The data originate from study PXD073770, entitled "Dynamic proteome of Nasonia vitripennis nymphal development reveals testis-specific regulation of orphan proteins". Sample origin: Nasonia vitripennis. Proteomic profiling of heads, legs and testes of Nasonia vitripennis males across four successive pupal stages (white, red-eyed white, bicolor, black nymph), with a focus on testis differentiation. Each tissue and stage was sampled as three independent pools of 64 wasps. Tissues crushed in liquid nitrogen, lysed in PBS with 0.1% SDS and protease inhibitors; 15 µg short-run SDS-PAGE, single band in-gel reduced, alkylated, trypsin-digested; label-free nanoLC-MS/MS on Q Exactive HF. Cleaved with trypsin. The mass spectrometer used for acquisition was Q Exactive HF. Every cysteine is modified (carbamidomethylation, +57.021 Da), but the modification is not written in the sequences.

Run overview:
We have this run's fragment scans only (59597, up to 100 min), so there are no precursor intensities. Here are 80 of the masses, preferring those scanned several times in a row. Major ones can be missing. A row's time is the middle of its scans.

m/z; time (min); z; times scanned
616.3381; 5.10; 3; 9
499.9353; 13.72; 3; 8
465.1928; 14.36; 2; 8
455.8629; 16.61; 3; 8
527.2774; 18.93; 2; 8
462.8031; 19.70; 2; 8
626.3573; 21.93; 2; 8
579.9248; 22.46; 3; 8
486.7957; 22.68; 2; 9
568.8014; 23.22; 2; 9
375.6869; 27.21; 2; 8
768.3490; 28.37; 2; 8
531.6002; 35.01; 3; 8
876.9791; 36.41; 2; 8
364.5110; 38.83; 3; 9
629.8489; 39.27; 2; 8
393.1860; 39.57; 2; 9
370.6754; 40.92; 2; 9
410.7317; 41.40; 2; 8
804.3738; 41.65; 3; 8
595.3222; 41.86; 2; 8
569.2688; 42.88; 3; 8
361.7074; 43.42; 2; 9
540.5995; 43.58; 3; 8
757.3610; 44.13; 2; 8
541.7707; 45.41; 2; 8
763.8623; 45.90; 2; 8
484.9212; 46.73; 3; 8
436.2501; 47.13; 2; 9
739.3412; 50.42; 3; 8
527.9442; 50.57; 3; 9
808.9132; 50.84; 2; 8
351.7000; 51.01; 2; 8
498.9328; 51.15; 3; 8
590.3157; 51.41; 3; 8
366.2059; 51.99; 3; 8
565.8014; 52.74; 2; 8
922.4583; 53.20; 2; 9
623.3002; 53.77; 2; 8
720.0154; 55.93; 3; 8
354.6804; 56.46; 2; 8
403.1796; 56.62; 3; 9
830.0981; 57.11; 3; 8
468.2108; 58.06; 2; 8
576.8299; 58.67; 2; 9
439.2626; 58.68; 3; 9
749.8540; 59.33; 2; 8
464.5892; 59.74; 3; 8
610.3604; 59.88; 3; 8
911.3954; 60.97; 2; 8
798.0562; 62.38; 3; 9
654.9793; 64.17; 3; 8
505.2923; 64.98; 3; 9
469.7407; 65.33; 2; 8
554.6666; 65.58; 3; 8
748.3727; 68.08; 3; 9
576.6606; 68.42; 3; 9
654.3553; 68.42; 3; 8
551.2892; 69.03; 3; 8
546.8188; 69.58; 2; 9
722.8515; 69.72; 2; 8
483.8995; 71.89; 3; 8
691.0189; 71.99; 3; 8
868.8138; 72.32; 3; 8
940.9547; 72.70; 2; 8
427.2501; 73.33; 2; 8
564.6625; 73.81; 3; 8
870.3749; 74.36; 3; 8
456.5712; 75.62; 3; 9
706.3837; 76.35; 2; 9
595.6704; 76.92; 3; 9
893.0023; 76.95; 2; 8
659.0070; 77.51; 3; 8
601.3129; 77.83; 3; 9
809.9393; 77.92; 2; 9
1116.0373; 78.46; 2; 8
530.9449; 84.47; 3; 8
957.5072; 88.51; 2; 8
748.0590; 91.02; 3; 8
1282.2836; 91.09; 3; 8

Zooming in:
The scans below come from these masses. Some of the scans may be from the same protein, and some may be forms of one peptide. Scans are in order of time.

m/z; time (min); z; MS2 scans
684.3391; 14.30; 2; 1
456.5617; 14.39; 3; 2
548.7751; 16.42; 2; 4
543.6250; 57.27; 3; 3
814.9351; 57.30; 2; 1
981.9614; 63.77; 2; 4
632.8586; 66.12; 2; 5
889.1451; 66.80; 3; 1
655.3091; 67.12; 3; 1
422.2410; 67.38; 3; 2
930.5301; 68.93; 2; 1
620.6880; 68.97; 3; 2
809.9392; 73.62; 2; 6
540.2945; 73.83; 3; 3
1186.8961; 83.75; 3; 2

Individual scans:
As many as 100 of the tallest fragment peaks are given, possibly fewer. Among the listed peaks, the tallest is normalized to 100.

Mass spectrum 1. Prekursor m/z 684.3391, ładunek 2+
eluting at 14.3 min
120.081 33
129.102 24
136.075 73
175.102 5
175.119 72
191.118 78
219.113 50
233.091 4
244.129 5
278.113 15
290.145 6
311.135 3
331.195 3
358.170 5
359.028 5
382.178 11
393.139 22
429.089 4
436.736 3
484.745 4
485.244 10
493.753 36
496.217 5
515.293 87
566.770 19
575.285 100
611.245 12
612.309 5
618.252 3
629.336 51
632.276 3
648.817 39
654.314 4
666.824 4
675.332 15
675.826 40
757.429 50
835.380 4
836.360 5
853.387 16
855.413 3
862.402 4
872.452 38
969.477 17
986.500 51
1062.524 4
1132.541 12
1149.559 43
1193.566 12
Best match: AFYNDKNPKDR (prob. 99%)
Marked peaks: {"575.285": "y9++", "515.293": "y4", "191.118": "a2", "136.075": "imm. Y", "175.119": "y1", "986.500": "y8", "629.336": "y5", "219.113": "b2", "757.429": "y6", "1149.559": "y9", "675.826": "precursor-NH3++", "648.817": "y10++", "872.452": "y7", "493.753": "y8++", "120.081": "imm. F", "393.139": "int. YND", "566.770": "y9-NH3++", "969.477": "y8-NH3", "853.387": "b7", "278.113": "int. YN", "675.332": "precursor-H2O++", "611.245": "b5", "1132.541": "y9-NH3", "1193.566": "b10", "382.178": "b3", "485.244": "y8-NH3++", "290.145": "y2", "496.217": "b4", "358.170": "int. NDK", "612.309": "y5-NH3", "836.360": "b7-NH3", "244.129": "int. DK", "835.380": "b7-H2O", "484.745": "y8-H2O++", "436.736": "y7++"}

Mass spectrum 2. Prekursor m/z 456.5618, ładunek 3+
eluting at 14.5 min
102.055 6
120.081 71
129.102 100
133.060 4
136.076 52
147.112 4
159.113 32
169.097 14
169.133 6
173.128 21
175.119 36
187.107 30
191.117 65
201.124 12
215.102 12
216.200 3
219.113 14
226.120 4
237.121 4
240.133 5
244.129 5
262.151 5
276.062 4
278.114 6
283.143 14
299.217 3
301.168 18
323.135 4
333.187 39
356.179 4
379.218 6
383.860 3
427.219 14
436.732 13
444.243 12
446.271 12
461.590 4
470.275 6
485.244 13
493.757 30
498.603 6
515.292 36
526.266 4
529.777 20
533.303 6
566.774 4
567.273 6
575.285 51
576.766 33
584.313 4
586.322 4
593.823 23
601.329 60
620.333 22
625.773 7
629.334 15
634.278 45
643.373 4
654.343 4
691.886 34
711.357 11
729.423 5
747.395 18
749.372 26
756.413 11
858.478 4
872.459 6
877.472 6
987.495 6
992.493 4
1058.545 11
Same neutral mass as scan 1, at another charge and at about the same time. The peaks in common include that scan's b2, y1, y4, y5, y7, y7++, y8++ and y9++.
Best match: AFYNDKNPKDR (prob. 99%)
Marked peaks: {"120.081": "imm. F", "191.117": "a2", "136.076": "imm. Y", "575.285": "y9++", "515.292": "y4", "175.119": "y1", "493.757": "y8++", "629.334": "y5", "219.113": "b2", "436.732": "y7++", "485.244": "y8-NH3++", "379.218": "y6++", "872.459": "y7", "566.774": "y9-NH3++", "383.860": "y9+++"}

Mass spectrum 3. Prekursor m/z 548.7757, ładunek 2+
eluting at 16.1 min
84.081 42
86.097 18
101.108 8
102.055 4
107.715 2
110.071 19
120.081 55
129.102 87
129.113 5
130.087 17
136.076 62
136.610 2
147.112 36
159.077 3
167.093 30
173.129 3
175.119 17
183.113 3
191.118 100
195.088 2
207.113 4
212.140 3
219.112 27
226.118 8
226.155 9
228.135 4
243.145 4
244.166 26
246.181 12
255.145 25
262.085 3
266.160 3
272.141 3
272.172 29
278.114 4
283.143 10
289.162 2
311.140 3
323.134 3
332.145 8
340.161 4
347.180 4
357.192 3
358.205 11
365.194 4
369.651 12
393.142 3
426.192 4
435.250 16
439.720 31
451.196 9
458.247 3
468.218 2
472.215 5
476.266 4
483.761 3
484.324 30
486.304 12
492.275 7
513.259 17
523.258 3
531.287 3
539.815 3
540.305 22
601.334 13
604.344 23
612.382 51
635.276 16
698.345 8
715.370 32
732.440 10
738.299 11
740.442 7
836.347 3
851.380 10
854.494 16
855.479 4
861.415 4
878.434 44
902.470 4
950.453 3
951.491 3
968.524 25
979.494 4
Against scan 2, this peptide measures about 271.13 Da lighter. Shared peaks include that scan's b2. Shifted by that mass, divided by the ion's charge: scan 2's y4 to 244.166 (y2 here), y5 to 358.205 (y3 here), y7 to 601.334 (y5 here), y9++ to 439.720 (y7++ here).
Best match: AFYNDKNPK (prob. 99%)
Marked peaks: {"191.118": "a2", "129.102": "y1-H2O", "136.076": "imm. Y", "120.081": "imm. F", "878.434": "y7", "84.081": "imm. K-NH3", "147.112": "y1", "715.370": "y6", "439.720": "y7++", "219.112": "b2", "244.166": "y2", "130.087": "y1-NH3", "513.259": "y8++", "601.334": "y5", "486.304": "y4", "358.205": "y3", "283.143": "int. FY-CO", "226.155": "y2-H2O", "101.108": "imm. K", "698.345": "y6-NH3", "472.215": "int. NDKN", "243.145": "int. KN", "861.415": "y7-NH3", "278.114": "int. YN", "836.347": "b7-NH3", "393.142": "int. YND", "311.140": "int. FY"}

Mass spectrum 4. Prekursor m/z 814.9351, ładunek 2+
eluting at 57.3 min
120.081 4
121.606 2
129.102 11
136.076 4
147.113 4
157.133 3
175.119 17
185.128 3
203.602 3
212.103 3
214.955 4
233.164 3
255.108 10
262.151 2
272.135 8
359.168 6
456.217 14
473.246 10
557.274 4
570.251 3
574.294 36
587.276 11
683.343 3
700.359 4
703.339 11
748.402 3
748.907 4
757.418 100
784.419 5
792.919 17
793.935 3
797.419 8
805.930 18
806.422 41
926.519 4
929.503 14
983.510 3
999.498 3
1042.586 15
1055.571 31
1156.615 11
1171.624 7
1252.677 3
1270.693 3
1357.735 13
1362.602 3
Best match: DRSVEILLETPNSR (prob. 99%)
Marked peaks: {"757.418": "y13++", "806.422": "precursor-NH3++", "574.294": "y5", "1055.571": "b9", "805.930": "precursor-H2O++", "175.119": "y1", "1042.586": "y9", "456.217": "y4-NH3", "929.503": "y8", "1357.735": "y12", "1156.615": "b10", "587.276": "b5", "703.339": "y6", "255.108": "b2-NH3", "473.246": "y4", "272.135": "b2", "1171.624": "y10", "359.168": "b3", "700.359": "b6", "748.907": "y13-NH3++", "926.519": "b8", "557.274": "y5-NH3", "1270.693": "y11", "748.402": "y13-H2O++", "1252.677": "y11-H2O", "212.103": "int. PN", "683.343": "b6-NH3", "570.251": "b5-NH3", "262.151": "y2"}

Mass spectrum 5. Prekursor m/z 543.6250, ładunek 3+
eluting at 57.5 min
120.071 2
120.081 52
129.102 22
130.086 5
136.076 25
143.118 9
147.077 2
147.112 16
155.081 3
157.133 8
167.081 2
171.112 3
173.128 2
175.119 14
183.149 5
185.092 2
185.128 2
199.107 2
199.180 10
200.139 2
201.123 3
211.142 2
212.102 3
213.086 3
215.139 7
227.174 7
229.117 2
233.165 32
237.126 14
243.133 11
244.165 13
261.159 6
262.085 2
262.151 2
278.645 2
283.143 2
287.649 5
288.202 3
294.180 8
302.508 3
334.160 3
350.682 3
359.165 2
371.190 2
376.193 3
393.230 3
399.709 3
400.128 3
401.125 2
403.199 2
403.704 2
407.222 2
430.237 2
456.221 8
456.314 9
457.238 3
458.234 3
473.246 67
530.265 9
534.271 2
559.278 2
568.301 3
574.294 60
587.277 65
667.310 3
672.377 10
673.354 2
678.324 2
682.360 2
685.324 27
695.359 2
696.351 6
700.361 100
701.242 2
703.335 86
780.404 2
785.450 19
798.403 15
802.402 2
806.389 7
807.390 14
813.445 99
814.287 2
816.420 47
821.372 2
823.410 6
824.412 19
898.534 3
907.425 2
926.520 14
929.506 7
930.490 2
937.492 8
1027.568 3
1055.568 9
Same neutral mass as scan 4, at another charge and at about the same time. Recurring here: that scan's b8, b9, y1, y2, y4, y5, y6 and y8.
Best match: DRSVEILLETPNSR (prob. 99%)
Marked peaks: {"700.361": "b6", "813.445": "b7", "703.335": "y6", "473.246": "y4", "587.277": "b5", "574.294": "y5", "816.420": "y7", "685.324": "y6-H2O", "785.450": "a7", "798.403": "y7-H2O", "926.520": "b8", "237.126": "y4++", "175.119": "y1", "243.133": "int. EI", "199.180": "int. IL-CO", "1055.568": "b9", "456.221": "y4-NH3", "227.174": "int. IL", "929.506": "y8", "215.139": "int. EI-CO", "287.649": "y5++", "376.193": "y3", "458.234": "b4", "898.534": "a8", "201.123": "int. VE-CO", "399.709": "y7-H2O++", "212.102": "int. PN", "171.112": "int. TP-CO", "350.682": "b6++", "1027.568": "a9", "262.151": "y2", "278.645": "y5-H2O++", "359.165": "b3", "407.222": "b7++", "229.117": "int. VE", "430.237": "a4", "559.278": "a5", "199.107": "int. TP"}

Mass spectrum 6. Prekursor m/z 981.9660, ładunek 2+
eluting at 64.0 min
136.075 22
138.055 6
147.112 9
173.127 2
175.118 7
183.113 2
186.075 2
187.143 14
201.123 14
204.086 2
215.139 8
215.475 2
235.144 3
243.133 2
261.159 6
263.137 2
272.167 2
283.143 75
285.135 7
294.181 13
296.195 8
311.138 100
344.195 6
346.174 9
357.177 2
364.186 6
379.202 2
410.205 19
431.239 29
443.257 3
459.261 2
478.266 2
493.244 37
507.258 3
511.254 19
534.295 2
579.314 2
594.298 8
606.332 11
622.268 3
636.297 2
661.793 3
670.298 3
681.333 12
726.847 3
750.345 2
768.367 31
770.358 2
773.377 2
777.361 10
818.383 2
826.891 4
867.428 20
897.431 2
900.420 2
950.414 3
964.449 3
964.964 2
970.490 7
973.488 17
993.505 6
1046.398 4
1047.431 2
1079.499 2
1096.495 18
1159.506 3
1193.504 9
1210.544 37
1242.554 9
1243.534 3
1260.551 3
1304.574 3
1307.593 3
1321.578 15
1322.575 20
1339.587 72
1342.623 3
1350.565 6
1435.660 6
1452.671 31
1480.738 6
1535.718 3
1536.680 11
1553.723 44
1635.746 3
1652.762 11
Best match: FYVTIENNDVSSYHFK (prob. 99%)
Marked peaks: {"311.138": "b2", "283.143": "a2", "1339.587": "y11", "1553.723": "y13", "1210.544": "y10", "493.244": "b4-H2O", "1452.671": "y12", "768.367": "y6", "431.239": "y3", "136.075": "imm. Y", "1322.575": "y11-NH3", "867.428": "b7", "511.254": "b4", "410.205": "b3", "1096.495": "b9", "1321.578": "y11-H2O", "201.123": "int. VT", "187.143": "int. TI-CO", "294.181": "y2", "681.333": "y5", "606.332": "b5-H2O", "1536.680": "y13-NH3", "777.361": "y13++", "1193.504": "y10-NH3", "147.112": "y1", "346.174": "int. YVT-H2O", "594.298": "y4", "215.139": "int. TI", "285.135": "int. HF", "364.186": "int. YVT", "1435.660": "y12-NH3", "826.891": "y14++", "964.449": "b8-NH3", "1535.718": "y13-H2O", "670.298": "y11++", "235.144": "int. YV-CO", "1635.746": "y14-NH3", "661.793": "y11-NH3++", "726.847": "y12++", "750.345": "y6-H2O", "183.113": "int. VT-H2O", "818.383": "y14-NH3++", "243.133": "int. IE", "173.127": "int. VT-CO", "263.137": "int. YV", "357.177": "int. IEN"}

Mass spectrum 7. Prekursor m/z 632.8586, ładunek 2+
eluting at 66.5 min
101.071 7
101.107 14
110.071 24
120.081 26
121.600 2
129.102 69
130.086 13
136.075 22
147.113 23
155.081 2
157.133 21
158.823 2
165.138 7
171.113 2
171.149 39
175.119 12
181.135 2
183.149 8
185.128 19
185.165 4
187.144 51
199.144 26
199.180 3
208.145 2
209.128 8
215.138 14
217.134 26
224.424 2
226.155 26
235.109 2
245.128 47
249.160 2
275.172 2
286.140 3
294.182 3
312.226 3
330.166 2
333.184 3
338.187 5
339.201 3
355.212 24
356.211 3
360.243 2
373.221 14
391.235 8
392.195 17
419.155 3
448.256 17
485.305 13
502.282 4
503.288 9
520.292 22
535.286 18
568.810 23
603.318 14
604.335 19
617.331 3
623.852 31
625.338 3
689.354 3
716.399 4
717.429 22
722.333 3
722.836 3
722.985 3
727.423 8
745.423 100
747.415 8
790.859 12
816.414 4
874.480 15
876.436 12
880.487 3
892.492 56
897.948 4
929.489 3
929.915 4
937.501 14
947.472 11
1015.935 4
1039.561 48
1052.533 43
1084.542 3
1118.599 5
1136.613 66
Best match: KPFFPLSGPFK (prob. 99%)
Marked peaks: {"745.423": "y7", "129.102": "y1-H2O", "1136.613": "y10", "892.492": "y8", "1039.561": "y9", "245.128": "int. PF", "623.852": "precursor-H2O++", "120.081": "imm. F", "226.155": "b2", "217.134": "int. PF-CO", "355.212": "b3-H2O", "147.113": "y1", "568.810": "y10++", "520.292": "b4", "535.286": "y5", "448.256": "y4", "392.195": "int. PFF", "874.480": "b8", "101.107": "a1", "373.221": "b3", "130.086": "y1-NH3", "391.235": "y3", "209.128": "b2-NH3", "1118.599": "b10", "502.282": "b4-H2O", "294.182": "y2", "208.145": "b2-H2O", "155.081": "int. GP"}
Apparently also in the isolation window: TIDGYLTGITGR/2 at m/z 633.84, with y1 175.119, b2 215.138, b3 330.166, y7 717.429, y8 880.487, y10 1052.533

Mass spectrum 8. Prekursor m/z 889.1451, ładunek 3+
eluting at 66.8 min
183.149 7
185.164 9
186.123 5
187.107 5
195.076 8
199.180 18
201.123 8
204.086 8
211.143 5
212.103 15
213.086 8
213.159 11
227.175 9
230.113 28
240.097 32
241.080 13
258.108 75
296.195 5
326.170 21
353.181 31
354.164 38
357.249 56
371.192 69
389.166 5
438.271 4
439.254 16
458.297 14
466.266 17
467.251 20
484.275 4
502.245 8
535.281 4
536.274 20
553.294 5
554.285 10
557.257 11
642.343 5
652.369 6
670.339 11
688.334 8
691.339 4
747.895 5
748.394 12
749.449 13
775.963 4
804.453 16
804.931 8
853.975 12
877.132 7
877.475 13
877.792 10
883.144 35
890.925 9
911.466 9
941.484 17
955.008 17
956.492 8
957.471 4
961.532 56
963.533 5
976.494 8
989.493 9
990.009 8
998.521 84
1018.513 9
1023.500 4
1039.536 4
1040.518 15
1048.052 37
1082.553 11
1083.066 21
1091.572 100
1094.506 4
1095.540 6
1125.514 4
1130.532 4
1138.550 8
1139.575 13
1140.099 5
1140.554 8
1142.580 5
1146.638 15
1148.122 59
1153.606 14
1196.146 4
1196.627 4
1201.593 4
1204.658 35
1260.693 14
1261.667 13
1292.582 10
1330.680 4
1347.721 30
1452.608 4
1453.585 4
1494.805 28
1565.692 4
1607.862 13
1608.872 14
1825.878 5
Best match: QEIISVSSDVLFSNGKPDKYTPIK (prob. 99%)
Marked peaks: {"1091.572": "y20++", "998.521": "y18++", "258.108": "b2", "371.192": "b3", "1148.122": "y21++", "357.249": "y3", "961.532": "y8", "354.164": "b3-NH3", "1048.052": "y19++", "1204.658": "y22++", "883.144": "precursor-H2O+++", "240.097": "b2-H2O", "353.181": "b3-H2O", "1347.721": "y12", "1494.805": "y13", "230.113": "a2", "1083.066": "y20-NH3++", "467.251": "b4-NH3", "199.180": "int. II-CO", "955.008": "y17++", "466.266": "b4-H2O", "1040.518": "b10-H2O", "1146.638": "y10", "1608.872": "y14 13C", "458.297": "y4", "1260.693": "y11", "1153.606": "b11-H2O", "241.080": "b2-NH3", "1607.862": "y14", "749.449": "y6", "853.975": "y15++", "213.159": "int. VL", "1082.553": "y20-H2O++", "554.285": "b5-NH3", "185.164": "int. VL-CO", "227.175": "int. II", "990.009": "y18-NH3++", "213.086": "int. PD", "201.123": "int. IS", "183.149": "int. PI-CO", "652.369": "b6-H2O", "389.166": "int. VSSD", "186.123": "int. GK", "211.143": "int. PI", "553.294": "b5-H2O", "747.895": "y13++", "187.107": "int. SV", "484.275": "b4", "1196.146": "y22-NH3++", "1039.536": "y19-NH3++"}

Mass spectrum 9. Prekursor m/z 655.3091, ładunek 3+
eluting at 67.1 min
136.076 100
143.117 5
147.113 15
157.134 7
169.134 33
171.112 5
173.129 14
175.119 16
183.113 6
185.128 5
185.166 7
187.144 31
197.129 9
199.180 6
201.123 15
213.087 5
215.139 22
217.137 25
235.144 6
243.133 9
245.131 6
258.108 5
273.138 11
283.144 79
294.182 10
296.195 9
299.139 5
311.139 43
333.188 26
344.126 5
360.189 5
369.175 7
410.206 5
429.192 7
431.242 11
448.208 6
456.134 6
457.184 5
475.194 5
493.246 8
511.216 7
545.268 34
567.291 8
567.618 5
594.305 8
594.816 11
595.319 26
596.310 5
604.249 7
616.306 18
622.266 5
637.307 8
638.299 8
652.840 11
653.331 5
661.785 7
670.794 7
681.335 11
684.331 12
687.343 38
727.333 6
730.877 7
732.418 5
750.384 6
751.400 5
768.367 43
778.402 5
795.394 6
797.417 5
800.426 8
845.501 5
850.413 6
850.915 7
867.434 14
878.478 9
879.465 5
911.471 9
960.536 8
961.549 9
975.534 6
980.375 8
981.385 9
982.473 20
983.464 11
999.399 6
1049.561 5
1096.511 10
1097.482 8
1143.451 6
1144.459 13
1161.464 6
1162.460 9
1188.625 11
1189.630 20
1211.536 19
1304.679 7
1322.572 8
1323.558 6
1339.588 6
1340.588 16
Relative to scan 6, the neutral mass is about 0.99 Da heavier. Recurring here: scan 6's b2, b3, y1, y2, y3, y4, y5 and y6. Moved by the same mass, divided by the ion's charge: scan 6's b9 to 1097.482, y10 to 1211.536, y11 to 1340.588, y11++ to 670.794, y12++ to 727.333.
Best match: FYVTIEN(+0.98)NDVSSYHFK (prob. 70%); or FYVTIENN(+0.98)DVSSYHFK (prob. 30%)
Marked peaks under the best match: {"136.076": "imm. Y", "283.144": "a2", "768.367": "y6", "311.139": "b2", "982.473": "y8", "1211.536": "y10", "1340.588": "y11", "147.113": "y1", "867.434": "y7", "431.242": "y3", "681.335": "y5", "1096.511": "y9", "294.182": "y2", "493.246": "b4-H2O", "1322.572": "y11-H2O", "594.305": "y4", "1097.482": "b9", "661.785": "y11-H2O++", "670.794": "y11++", "1323.558": "y11-NH3", "727.333": "y12++", "850.413": "b7-H2O", "410.206": "b3", "475.194": "int. SSYH"}

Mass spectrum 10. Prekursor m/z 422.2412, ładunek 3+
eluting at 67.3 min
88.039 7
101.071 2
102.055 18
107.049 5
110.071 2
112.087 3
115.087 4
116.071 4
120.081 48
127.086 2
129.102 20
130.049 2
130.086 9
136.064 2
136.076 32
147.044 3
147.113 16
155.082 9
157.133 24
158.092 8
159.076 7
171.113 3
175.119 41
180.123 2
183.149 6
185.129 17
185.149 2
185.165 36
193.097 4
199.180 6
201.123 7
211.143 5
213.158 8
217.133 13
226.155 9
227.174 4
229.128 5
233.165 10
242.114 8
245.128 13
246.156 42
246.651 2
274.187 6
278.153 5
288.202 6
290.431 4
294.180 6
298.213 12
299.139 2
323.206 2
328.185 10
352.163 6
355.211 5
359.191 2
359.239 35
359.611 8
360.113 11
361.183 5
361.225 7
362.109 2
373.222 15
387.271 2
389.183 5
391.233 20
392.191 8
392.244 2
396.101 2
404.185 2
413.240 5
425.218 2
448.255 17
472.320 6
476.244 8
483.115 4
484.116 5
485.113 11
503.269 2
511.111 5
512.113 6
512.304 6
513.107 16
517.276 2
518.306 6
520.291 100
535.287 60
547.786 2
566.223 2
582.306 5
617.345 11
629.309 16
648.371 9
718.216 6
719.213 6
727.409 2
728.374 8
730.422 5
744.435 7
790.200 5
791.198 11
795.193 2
The same neutral mass as scan 7, in a different charge state. The peaks in common include that scan's b2, b3, b4, y1, y2, y3, y4 and y5.
Best match: KPFFPLSGPFK (prob. 99%)
Marked peaks: {"520.291": "b4", "535.287": "y5", "120.081": "imm. F", "129.102": "y1-H2O", "391.233": "y3", "448.255": "y4", "147.113": "y1", "373.222": "b3", "617.345": "b5", "648.371": "y6", "226.155": "b2", "130.086": "y1-NH3", "242.114": "int. SGP", "294.180": "y2", "355.211": "b3-H2O", "730.422": "b6", "389.183": "int. SGPF", "727.409": "y7-H2O", "517.276": "y5-H2O", "503.269": "b4-NH3"}

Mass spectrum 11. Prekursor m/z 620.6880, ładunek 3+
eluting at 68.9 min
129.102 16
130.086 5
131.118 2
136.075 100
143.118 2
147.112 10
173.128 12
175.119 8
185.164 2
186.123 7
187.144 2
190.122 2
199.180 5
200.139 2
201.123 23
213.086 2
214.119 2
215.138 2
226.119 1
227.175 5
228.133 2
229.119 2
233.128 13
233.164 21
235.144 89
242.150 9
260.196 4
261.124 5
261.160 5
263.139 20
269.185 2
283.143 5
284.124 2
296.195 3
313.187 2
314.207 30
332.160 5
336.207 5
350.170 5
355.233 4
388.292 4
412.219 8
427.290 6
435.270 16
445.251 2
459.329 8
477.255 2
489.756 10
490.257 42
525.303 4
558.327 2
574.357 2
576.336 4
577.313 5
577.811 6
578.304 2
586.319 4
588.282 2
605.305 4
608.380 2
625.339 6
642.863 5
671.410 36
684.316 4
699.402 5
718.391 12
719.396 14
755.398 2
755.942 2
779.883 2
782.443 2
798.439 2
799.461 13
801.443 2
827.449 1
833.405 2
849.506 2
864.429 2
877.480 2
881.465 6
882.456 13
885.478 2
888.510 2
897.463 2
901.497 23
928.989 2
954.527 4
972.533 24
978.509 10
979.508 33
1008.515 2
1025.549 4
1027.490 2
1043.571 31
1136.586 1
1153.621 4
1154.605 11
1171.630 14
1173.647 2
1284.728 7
Best match: YVSLLLQAATEPDAKLK (prob. 99%)
Marked peaks: {"136.075": "imm. Y", "235.144": "a2", "671.410": "y6", "1043.571": "y10", "314.207": "int. SLL", "972.533": "y9", "901.497": "y8", "201.123": "int. SL", "263.139": "b2", "129.102": "y1-H2O", "1171.630": "y11", "799.461": "y15++", "173.128": "int. SL-CO", "1154.605": "y11-NH3", "147.112": "y1", "242.150": "int. LQ", "459.329": "y4", "412.219": "int. PDAK", "427.290": "int. SLLL", "577.811": "y11-NH3++", "227.175": "int. LL", "332.160": "b3-H2O", "336.207": "y6++", "199.180": "int. LL-CO", "350.170": "b3", "130.086": "y1-NH3", "577.313": "y11-H2O++", "699.402": "y13++", "642.863": "y12++", "388.292": "y3", "525.303": "int. PDAKL", "954.527": "y9-H2O", "1153.621": "y11-H2O", "586.319": "y11++", "355.233": "int. LLQ", "260.196": "y2", "576.336": "b5", "296.195": "int. SLL-H2O", "755.942": "y14++", "782.443": "y7-H2O", "574.357": "y5", "200.139": "int. AK", "558.327": "b5-H2O", "284.124": "int. PDA", "213.086": "int. PD", "313.187": "int. LQA", "888.510": "b8"}

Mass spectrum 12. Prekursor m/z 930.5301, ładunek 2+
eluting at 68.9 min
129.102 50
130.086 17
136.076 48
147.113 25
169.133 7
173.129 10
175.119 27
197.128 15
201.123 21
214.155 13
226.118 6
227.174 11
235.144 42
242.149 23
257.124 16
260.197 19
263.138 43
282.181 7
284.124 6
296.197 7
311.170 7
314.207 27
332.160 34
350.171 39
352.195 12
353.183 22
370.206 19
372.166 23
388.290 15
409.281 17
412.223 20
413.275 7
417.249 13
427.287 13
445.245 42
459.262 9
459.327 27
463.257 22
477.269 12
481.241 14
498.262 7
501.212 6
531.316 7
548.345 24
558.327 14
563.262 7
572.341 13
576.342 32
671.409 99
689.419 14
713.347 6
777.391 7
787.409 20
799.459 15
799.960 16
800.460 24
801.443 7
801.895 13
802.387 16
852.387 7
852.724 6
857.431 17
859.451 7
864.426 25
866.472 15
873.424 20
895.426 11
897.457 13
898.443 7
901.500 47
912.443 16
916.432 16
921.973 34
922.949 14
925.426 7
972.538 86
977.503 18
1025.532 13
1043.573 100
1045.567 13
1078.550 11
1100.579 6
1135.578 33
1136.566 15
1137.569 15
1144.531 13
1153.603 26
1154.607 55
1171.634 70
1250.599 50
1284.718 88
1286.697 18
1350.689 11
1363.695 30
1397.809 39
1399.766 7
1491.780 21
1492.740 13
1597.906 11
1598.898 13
The same neutral mass as scan 11, at another charge and at about the same time. The peaks in common include scan 11's y3, y4, y6, y8, y9, y10, y11 and y15++.
Best match: YVSLLLQAATEPDAKLK (prob. 99%)
Marked peaks: {"1043.573": "y10", "671.409": "y6", "1284.718": "y12", "972.538": "y9", "1171.634": "y11", "1154.607": "y11-NH3", "129.102": "y1-H2O", "136.076": "imm. Y", "901.500": "y8", "263.138": "b2", "445.245": "b4-H2O", "235.144": "a2", "1397.809": "y13", "350.171": "b3", "332.160": "b3-H2O", "576.342": "b5", "459.327": "y4", "314.207": "int. SLL", "1153.603": "y11-H2O", "147.113": "y1", "800.460": "y7", "548.345": "a5", "242.149": "int. LQ", "463.257": "b4", "201.123": "int. SL", "260.197": "y2", "1286.697": "b12", "130.086": "y1-NH3", "799.960": "y15++ 13C", "388.290": "y3", "799.459": "y15++", "689.419": "b6", "558.327": "b5-H2O", "1598.898": "y15 13C", "214.155": "int. LQ-CO", "1597.906": "y15", "227.174": "int. LL", "173.129": "int. SL-CO", "413.275": "int. VSLL", "296.197": "int. SLL-H2O", "284.124": "int. PDA"}

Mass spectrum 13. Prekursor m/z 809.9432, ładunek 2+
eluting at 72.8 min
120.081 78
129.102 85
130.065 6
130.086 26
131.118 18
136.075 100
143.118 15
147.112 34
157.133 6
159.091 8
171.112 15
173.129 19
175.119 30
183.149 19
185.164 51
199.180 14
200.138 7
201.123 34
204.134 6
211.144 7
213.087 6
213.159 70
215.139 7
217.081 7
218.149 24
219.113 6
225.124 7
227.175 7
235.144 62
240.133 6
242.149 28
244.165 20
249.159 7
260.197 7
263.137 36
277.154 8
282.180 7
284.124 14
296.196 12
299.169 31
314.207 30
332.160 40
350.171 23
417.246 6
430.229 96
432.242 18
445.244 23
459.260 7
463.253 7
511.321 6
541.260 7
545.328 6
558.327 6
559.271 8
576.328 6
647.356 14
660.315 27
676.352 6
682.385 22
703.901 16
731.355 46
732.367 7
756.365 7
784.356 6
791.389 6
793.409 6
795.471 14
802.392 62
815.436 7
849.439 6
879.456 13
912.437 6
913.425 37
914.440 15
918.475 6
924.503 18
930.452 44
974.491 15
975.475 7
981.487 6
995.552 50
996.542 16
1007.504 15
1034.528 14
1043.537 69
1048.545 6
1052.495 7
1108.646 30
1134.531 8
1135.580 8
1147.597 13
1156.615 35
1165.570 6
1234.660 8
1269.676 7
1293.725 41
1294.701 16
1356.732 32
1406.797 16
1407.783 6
Relative to scan 11, this peptide measures about 241.17 Da lighter. Shared peaks include that scan's b2, b3 and y1. Moved by the same mass: scan 11's y6 to 430.229 (y4 here), y8 to 660.315 (y6 here), y9 to 731.355 (y7 here), y10 to 802.392 (y8 here), y11 to 930.452 (y9 here).
Best match: YVSLLLQAATEPDAK (prob. 90%)
Marked peaks: {"136.075": "imm. Y", "430.229": "y4", "129.102": "y1-H2O", "1043.537": "y10", "235.144": "a2", "802.392": "y8", "731.355": "y7", "930.452": "y9", "332.160": "b3-H2O", "913.425": "y9-NH3", "263.137": "b2", "1156.615": "y11", "147.112": "y1", "201.123": "y2-NH3", "1356.732": "y13", "314.207": "int. SLL", "242.149": "int. LQ", "660.315": "y6", "130.086": "y1-NH3", "218.149": "y2", "445.244": "b4-H2O", "350.171": "b3", "199.180": "int. LL-CO", "284.124": "int. PDA", "296.196": "int. SLL-H2O", "559.271": "y5", "463.253": "b4", "227.175": "int. LL", "1269.676": "b12-NH3", "200.138": "y2-H2O", "541.260": "y5-H2O", "912.437": "y9-H2O", "213.087": "int. PD", "558.327": "b5-H2O"}

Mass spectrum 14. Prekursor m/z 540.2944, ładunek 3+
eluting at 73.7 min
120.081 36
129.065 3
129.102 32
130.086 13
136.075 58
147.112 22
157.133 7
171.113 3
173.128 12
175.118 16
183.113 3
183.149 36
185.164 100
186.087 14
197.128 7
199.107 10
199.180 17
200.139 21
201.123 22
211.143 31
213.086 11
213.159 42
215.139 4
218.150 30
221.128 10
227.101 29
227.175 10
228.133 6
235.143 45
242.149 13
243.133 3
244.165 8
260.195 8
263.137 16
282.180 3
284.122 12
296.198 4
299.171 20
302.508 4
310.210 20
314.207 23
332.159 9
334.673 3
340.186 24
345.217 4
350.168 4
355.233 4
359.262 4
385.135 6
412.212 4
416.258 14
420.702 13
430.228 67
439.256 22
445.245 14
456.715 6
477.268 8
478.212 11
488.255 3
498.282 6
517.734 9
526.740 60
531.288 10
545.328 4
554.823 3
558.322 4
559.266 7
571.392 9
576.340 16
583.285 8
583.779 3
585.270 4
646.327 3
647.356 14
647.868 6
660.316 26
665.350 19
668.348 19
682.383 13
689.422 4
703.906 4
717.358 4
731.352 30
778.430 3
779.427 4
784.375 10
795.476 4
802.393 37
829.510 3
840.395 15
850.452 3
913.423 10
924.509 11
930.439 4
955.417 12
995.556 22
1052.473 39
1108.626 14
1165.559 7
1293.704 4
The same neutral mass as scan 13, in a different charge state. The peaks in common include that scan's y1, y2, y4, y5, y6, y7, y8 and y9.
Best match: YVSLLLQAATEPDAK (prob. 99%)
Marked peaks: {"430.228": "y4", "136.075": "imm. Y", "235.143": "a2", "802.393": "y8", "129.102": "y1-H2O", "218.150": "y2", "731.352": "y7", "660.316": "y6", "314.207": "int. SLL", "201.123": "y2-NH3", "147.112": "y1", "200.139": "y2-H2O", "263.137": "b2", "576.340": "b5", "445.245": "b4-H2O", "130.086": "y1-NH3", "284.122": "int. PDA", "913.423": "y9-NH3", "784.375": "y8-H2O", "332.159": "b3-H2O", "559.266": "y5", "296.198": "int. SLL-H2O", "350.168": "b3", "558.322": "b5-H2O", "412.212": "y4-H2O", "930.439": "y9", "689.422": "b6", "355.233": "int. LLQ"}
Apparently also in the isolation window: IVIGQLAEIHADVLK/3 at m/z 540.32, with b2 213.159, y2 260.195, y3 359.262, y5 545.328, y6 682.383, y8 924.509, y10 1108.626, y12 1293.704

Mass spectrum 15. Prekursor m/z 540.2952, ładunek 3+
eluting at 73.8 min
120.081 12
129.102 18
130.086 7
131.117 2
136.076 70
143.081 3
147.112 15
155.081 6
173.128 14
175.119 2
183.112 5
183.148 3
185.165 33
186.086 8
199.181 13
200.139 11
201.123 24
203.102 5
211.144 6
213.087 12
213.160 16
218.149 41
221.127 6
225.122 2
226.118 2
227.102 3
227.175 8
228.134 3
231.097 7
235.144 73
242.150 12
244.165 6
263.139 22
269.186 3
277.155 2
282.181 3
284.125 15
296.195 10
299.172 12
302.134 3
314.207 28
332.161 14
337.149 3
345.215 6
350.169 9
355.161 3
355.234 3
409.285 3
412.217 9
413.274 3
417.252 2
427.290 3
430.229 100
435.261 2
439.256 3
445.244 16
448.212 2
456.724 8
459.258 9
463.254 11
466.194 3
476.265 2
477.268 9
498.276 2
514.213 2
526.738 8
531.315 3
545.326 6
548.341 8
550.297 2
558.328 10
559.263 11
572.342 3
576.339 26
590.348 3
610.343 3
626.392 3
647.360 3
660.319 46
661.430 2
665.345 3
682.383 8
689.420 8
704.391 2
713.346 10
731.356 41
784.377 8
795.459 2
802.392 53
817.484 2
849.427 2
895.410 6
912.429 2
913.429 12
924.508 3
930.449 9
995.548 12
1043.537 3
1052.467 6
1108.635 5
Same precursor as scan 14 and at about the same time. Shared peaks include scan 14's b6, y1, y2, y4, y6, y7, y8 and y9.
Best match: YVSLLLQAATEPDAK (prob. 99%)
Marked peaks: {"430.229": "y4", "235.144": "a2", "136.076": "imm. Y", "802.392": "y8", "660.319": "y6", "218.149": "y2", "731.356": "y7", "314.207": "int. SLL", "576.339": "b5", "201.123": "y2-NH3", "263.139": "b2", "129.102": "y1-H2O", "445.244": "b4-H2O", "284.125": "int. PDA", "147.112": "y1", "332.161": "b3-H2O", "199.181": "int. LL-CO", "913.429": "y9-NH3", "213.087": "int. PD", "242.150": "int. LQ", "200.139": "y2-H2O", "463.254": "b4", "558.328": "b5-H2O", "713.346": "y7-H2O", "296.195": "int. SLL-H2O", "350.169": "b3", "412.217": "y4-H2O", "930.449": "y9", "227.175": "int. LL", "689.420": "b6", "548.341": "a5", "456.724": "y9-H2O++", "784.377": "y8-H2O", "231.097": "int. TE", "130.086": "y1-NH3", "203.102": "int. TE-CO", "427.290": "int. SLLL", "302.134": "int. ATE", "227.102": "int. EP", "355.234": "int. LLQ", "1043.537": "y10", "143.081": "int. AA", "413.274": "int. VSLL", "435.261": "a4", "817.484": "b7", "661.430": "a6"}
Apparently also in the isolation window: IVIGQLAEIHADVLK/3 at m/z 540.32, with b2 213.160, y5 545.326, y6 682.383, y8 924.508, y9 995.548, y10 1108.635

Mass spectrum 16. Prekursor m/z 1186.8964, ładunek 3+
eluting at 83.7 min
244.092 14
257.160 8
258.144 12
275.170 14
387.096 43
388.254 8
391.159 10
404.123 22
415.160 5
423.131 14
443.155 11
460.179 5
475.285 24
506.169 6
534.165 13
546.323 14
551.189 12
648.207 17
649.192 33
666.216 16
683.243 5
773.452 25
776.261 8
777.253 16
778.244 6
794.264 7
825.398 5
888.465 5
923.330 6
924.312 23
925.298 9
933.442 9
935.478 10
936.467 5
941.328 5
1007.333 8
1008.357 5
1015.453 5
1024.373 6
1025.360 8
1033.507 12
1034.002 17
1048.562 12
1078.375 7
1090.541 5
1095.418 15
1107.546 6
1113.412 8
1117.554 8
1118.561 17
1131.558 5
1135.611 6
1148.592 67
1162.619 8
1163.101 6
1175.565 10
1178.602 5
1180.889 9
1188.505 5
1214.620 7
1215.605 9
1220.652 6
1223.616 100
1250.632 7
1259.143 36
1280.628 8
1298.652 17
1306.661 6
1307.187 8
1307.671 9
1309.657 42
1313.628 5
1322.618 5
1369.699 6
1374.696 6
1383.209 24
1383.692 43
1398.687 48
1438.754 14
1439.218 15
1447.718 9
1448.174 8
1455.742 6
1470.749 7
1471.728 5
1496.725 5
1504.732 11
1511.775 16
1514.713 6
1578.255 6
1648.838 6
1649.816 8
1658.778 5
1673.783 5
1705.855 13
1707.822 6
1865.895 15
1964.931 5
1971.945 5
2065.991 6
Best match: QDCFDQFTAPLGLTVCGHISYPYDNLASIQK (prob. 99%)
Marked peaks: {"1223.616": "y22++", "1148.592": "y10", "1398.687": "y12", "387.096": "b3-NH3", "1309.657": "y24++", "1259.143": "y23++", "649.192": "b5-NH3", "773.452": "y7", "475.285": "y4", "1383.209": "y25++", "924.312": "b7-NH3", "404.123": "b3", "1118.561": "y20++", "648.207": "b5-H2O", "1034.002": "y18++ 13C", "1511.775": "y13", "666.216": "b5", "777.253": "b6-NH3", "1865.895": "y16", "1095.418": "b9-H2O", "423.131": "int. DCF", "275.170": "y2", "244.092": "b2", "546.323": "y5", "534.165": "b4-NH3", "1705.855": "y15", "258.144": "y2-NH3", "551.189": "b4", "1033.507": "y18++", "1504.732": "y27++", "391.159": "int. FDQ", "1180.889": "precursor-H2O+++", "933.442": "y16++", "1113.412": "b9", "776.261": "b6-H2O", "388.254": "y3", "1025.360": "b8-NH3", "257.160": "y2-H2O", "794.264": "b6", "1214.620": "y22-H2O++", "1250.632": "y23-NH3++", "1374.696": "y25-NH3++", "1024.373": "b8-H2O", "1648.838": "y14", "2065.991": "y18", "1578.255": "y28++", "923.330": "b7-H2O", "941.328": "b7", "1964.931": "y17", "1015.453": "b18-H2O++", "1131.558": "y10-NH3", "888.465": "y8"}

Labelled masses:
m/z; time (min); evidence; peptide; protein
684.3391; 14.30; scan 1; AFYNDKNPKDR; Apolipophorins (A0A7M7G5E8)
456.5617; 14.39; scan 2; AFYNDKNPKDR; Apolipophorins (A0A7M7G5E8)
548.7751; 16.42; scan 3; AFYNDKNPK; Apolipophorins (A0A7M7G5E8)
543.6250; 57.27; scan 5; DRSVEILLETPNSR; Apolipophorins (A0A7M7G5E8)
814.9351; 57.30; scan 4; DRSVEILLETPNSR; Apolipophorins (A0A7M7G5E8)
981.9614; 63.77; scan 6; FYVTIENNDVSSYHFK; Apolipophorins (A0A7M7G5E8)
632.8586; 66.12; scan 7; KPFFPLSGPFK; Apolipophorins (A0A7M7G5E8)
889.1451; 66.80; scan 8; QEIISVSSDVLFSNGKPDKYTPIK; Apolipophorins (A0A7M7G5E8)
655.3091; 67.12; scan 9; FYVTIEN(+0.98)NDVSSYHFK (site uncertain); Apolipophorins (A0A7M7G5E8)
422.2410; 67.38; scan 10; KPFFPLSGPFK; Apolipophorins (A0A7M7G5E8)
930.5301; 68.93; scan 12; YVSLLLQAATEPDAKLK; Apolipophorins (A0A7M7G5E8)
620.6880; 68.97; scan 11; YVSLLLQAATEPDAKLK; Apolipophorins (A0A7M7G5E8)
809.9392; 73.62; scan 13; YVSLLLQAATEPDAK; Apolipophorins (A0A7M7G5E8)
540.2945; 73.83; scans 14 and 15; YVSLLLQAATEPDAK; Apolipophorins (A0A7M7G5E8)
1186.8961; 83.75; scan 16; QDCFDQFTAPLGLTVCGHISYPYDNLASIQK; Apolipophorins (A0A7M7G5E8)

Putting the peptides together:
- Scans 1, 2, 3, 4, 5, 6, 7, 8, 9, 10, 11, 12, 13, 14, 15 and 16: 9 peptides of Apolipophorins (100120378, A0A7M7G5E8). These scans cover residues 911-934, 942-1022 and 1026-1042 of its 3385 residues.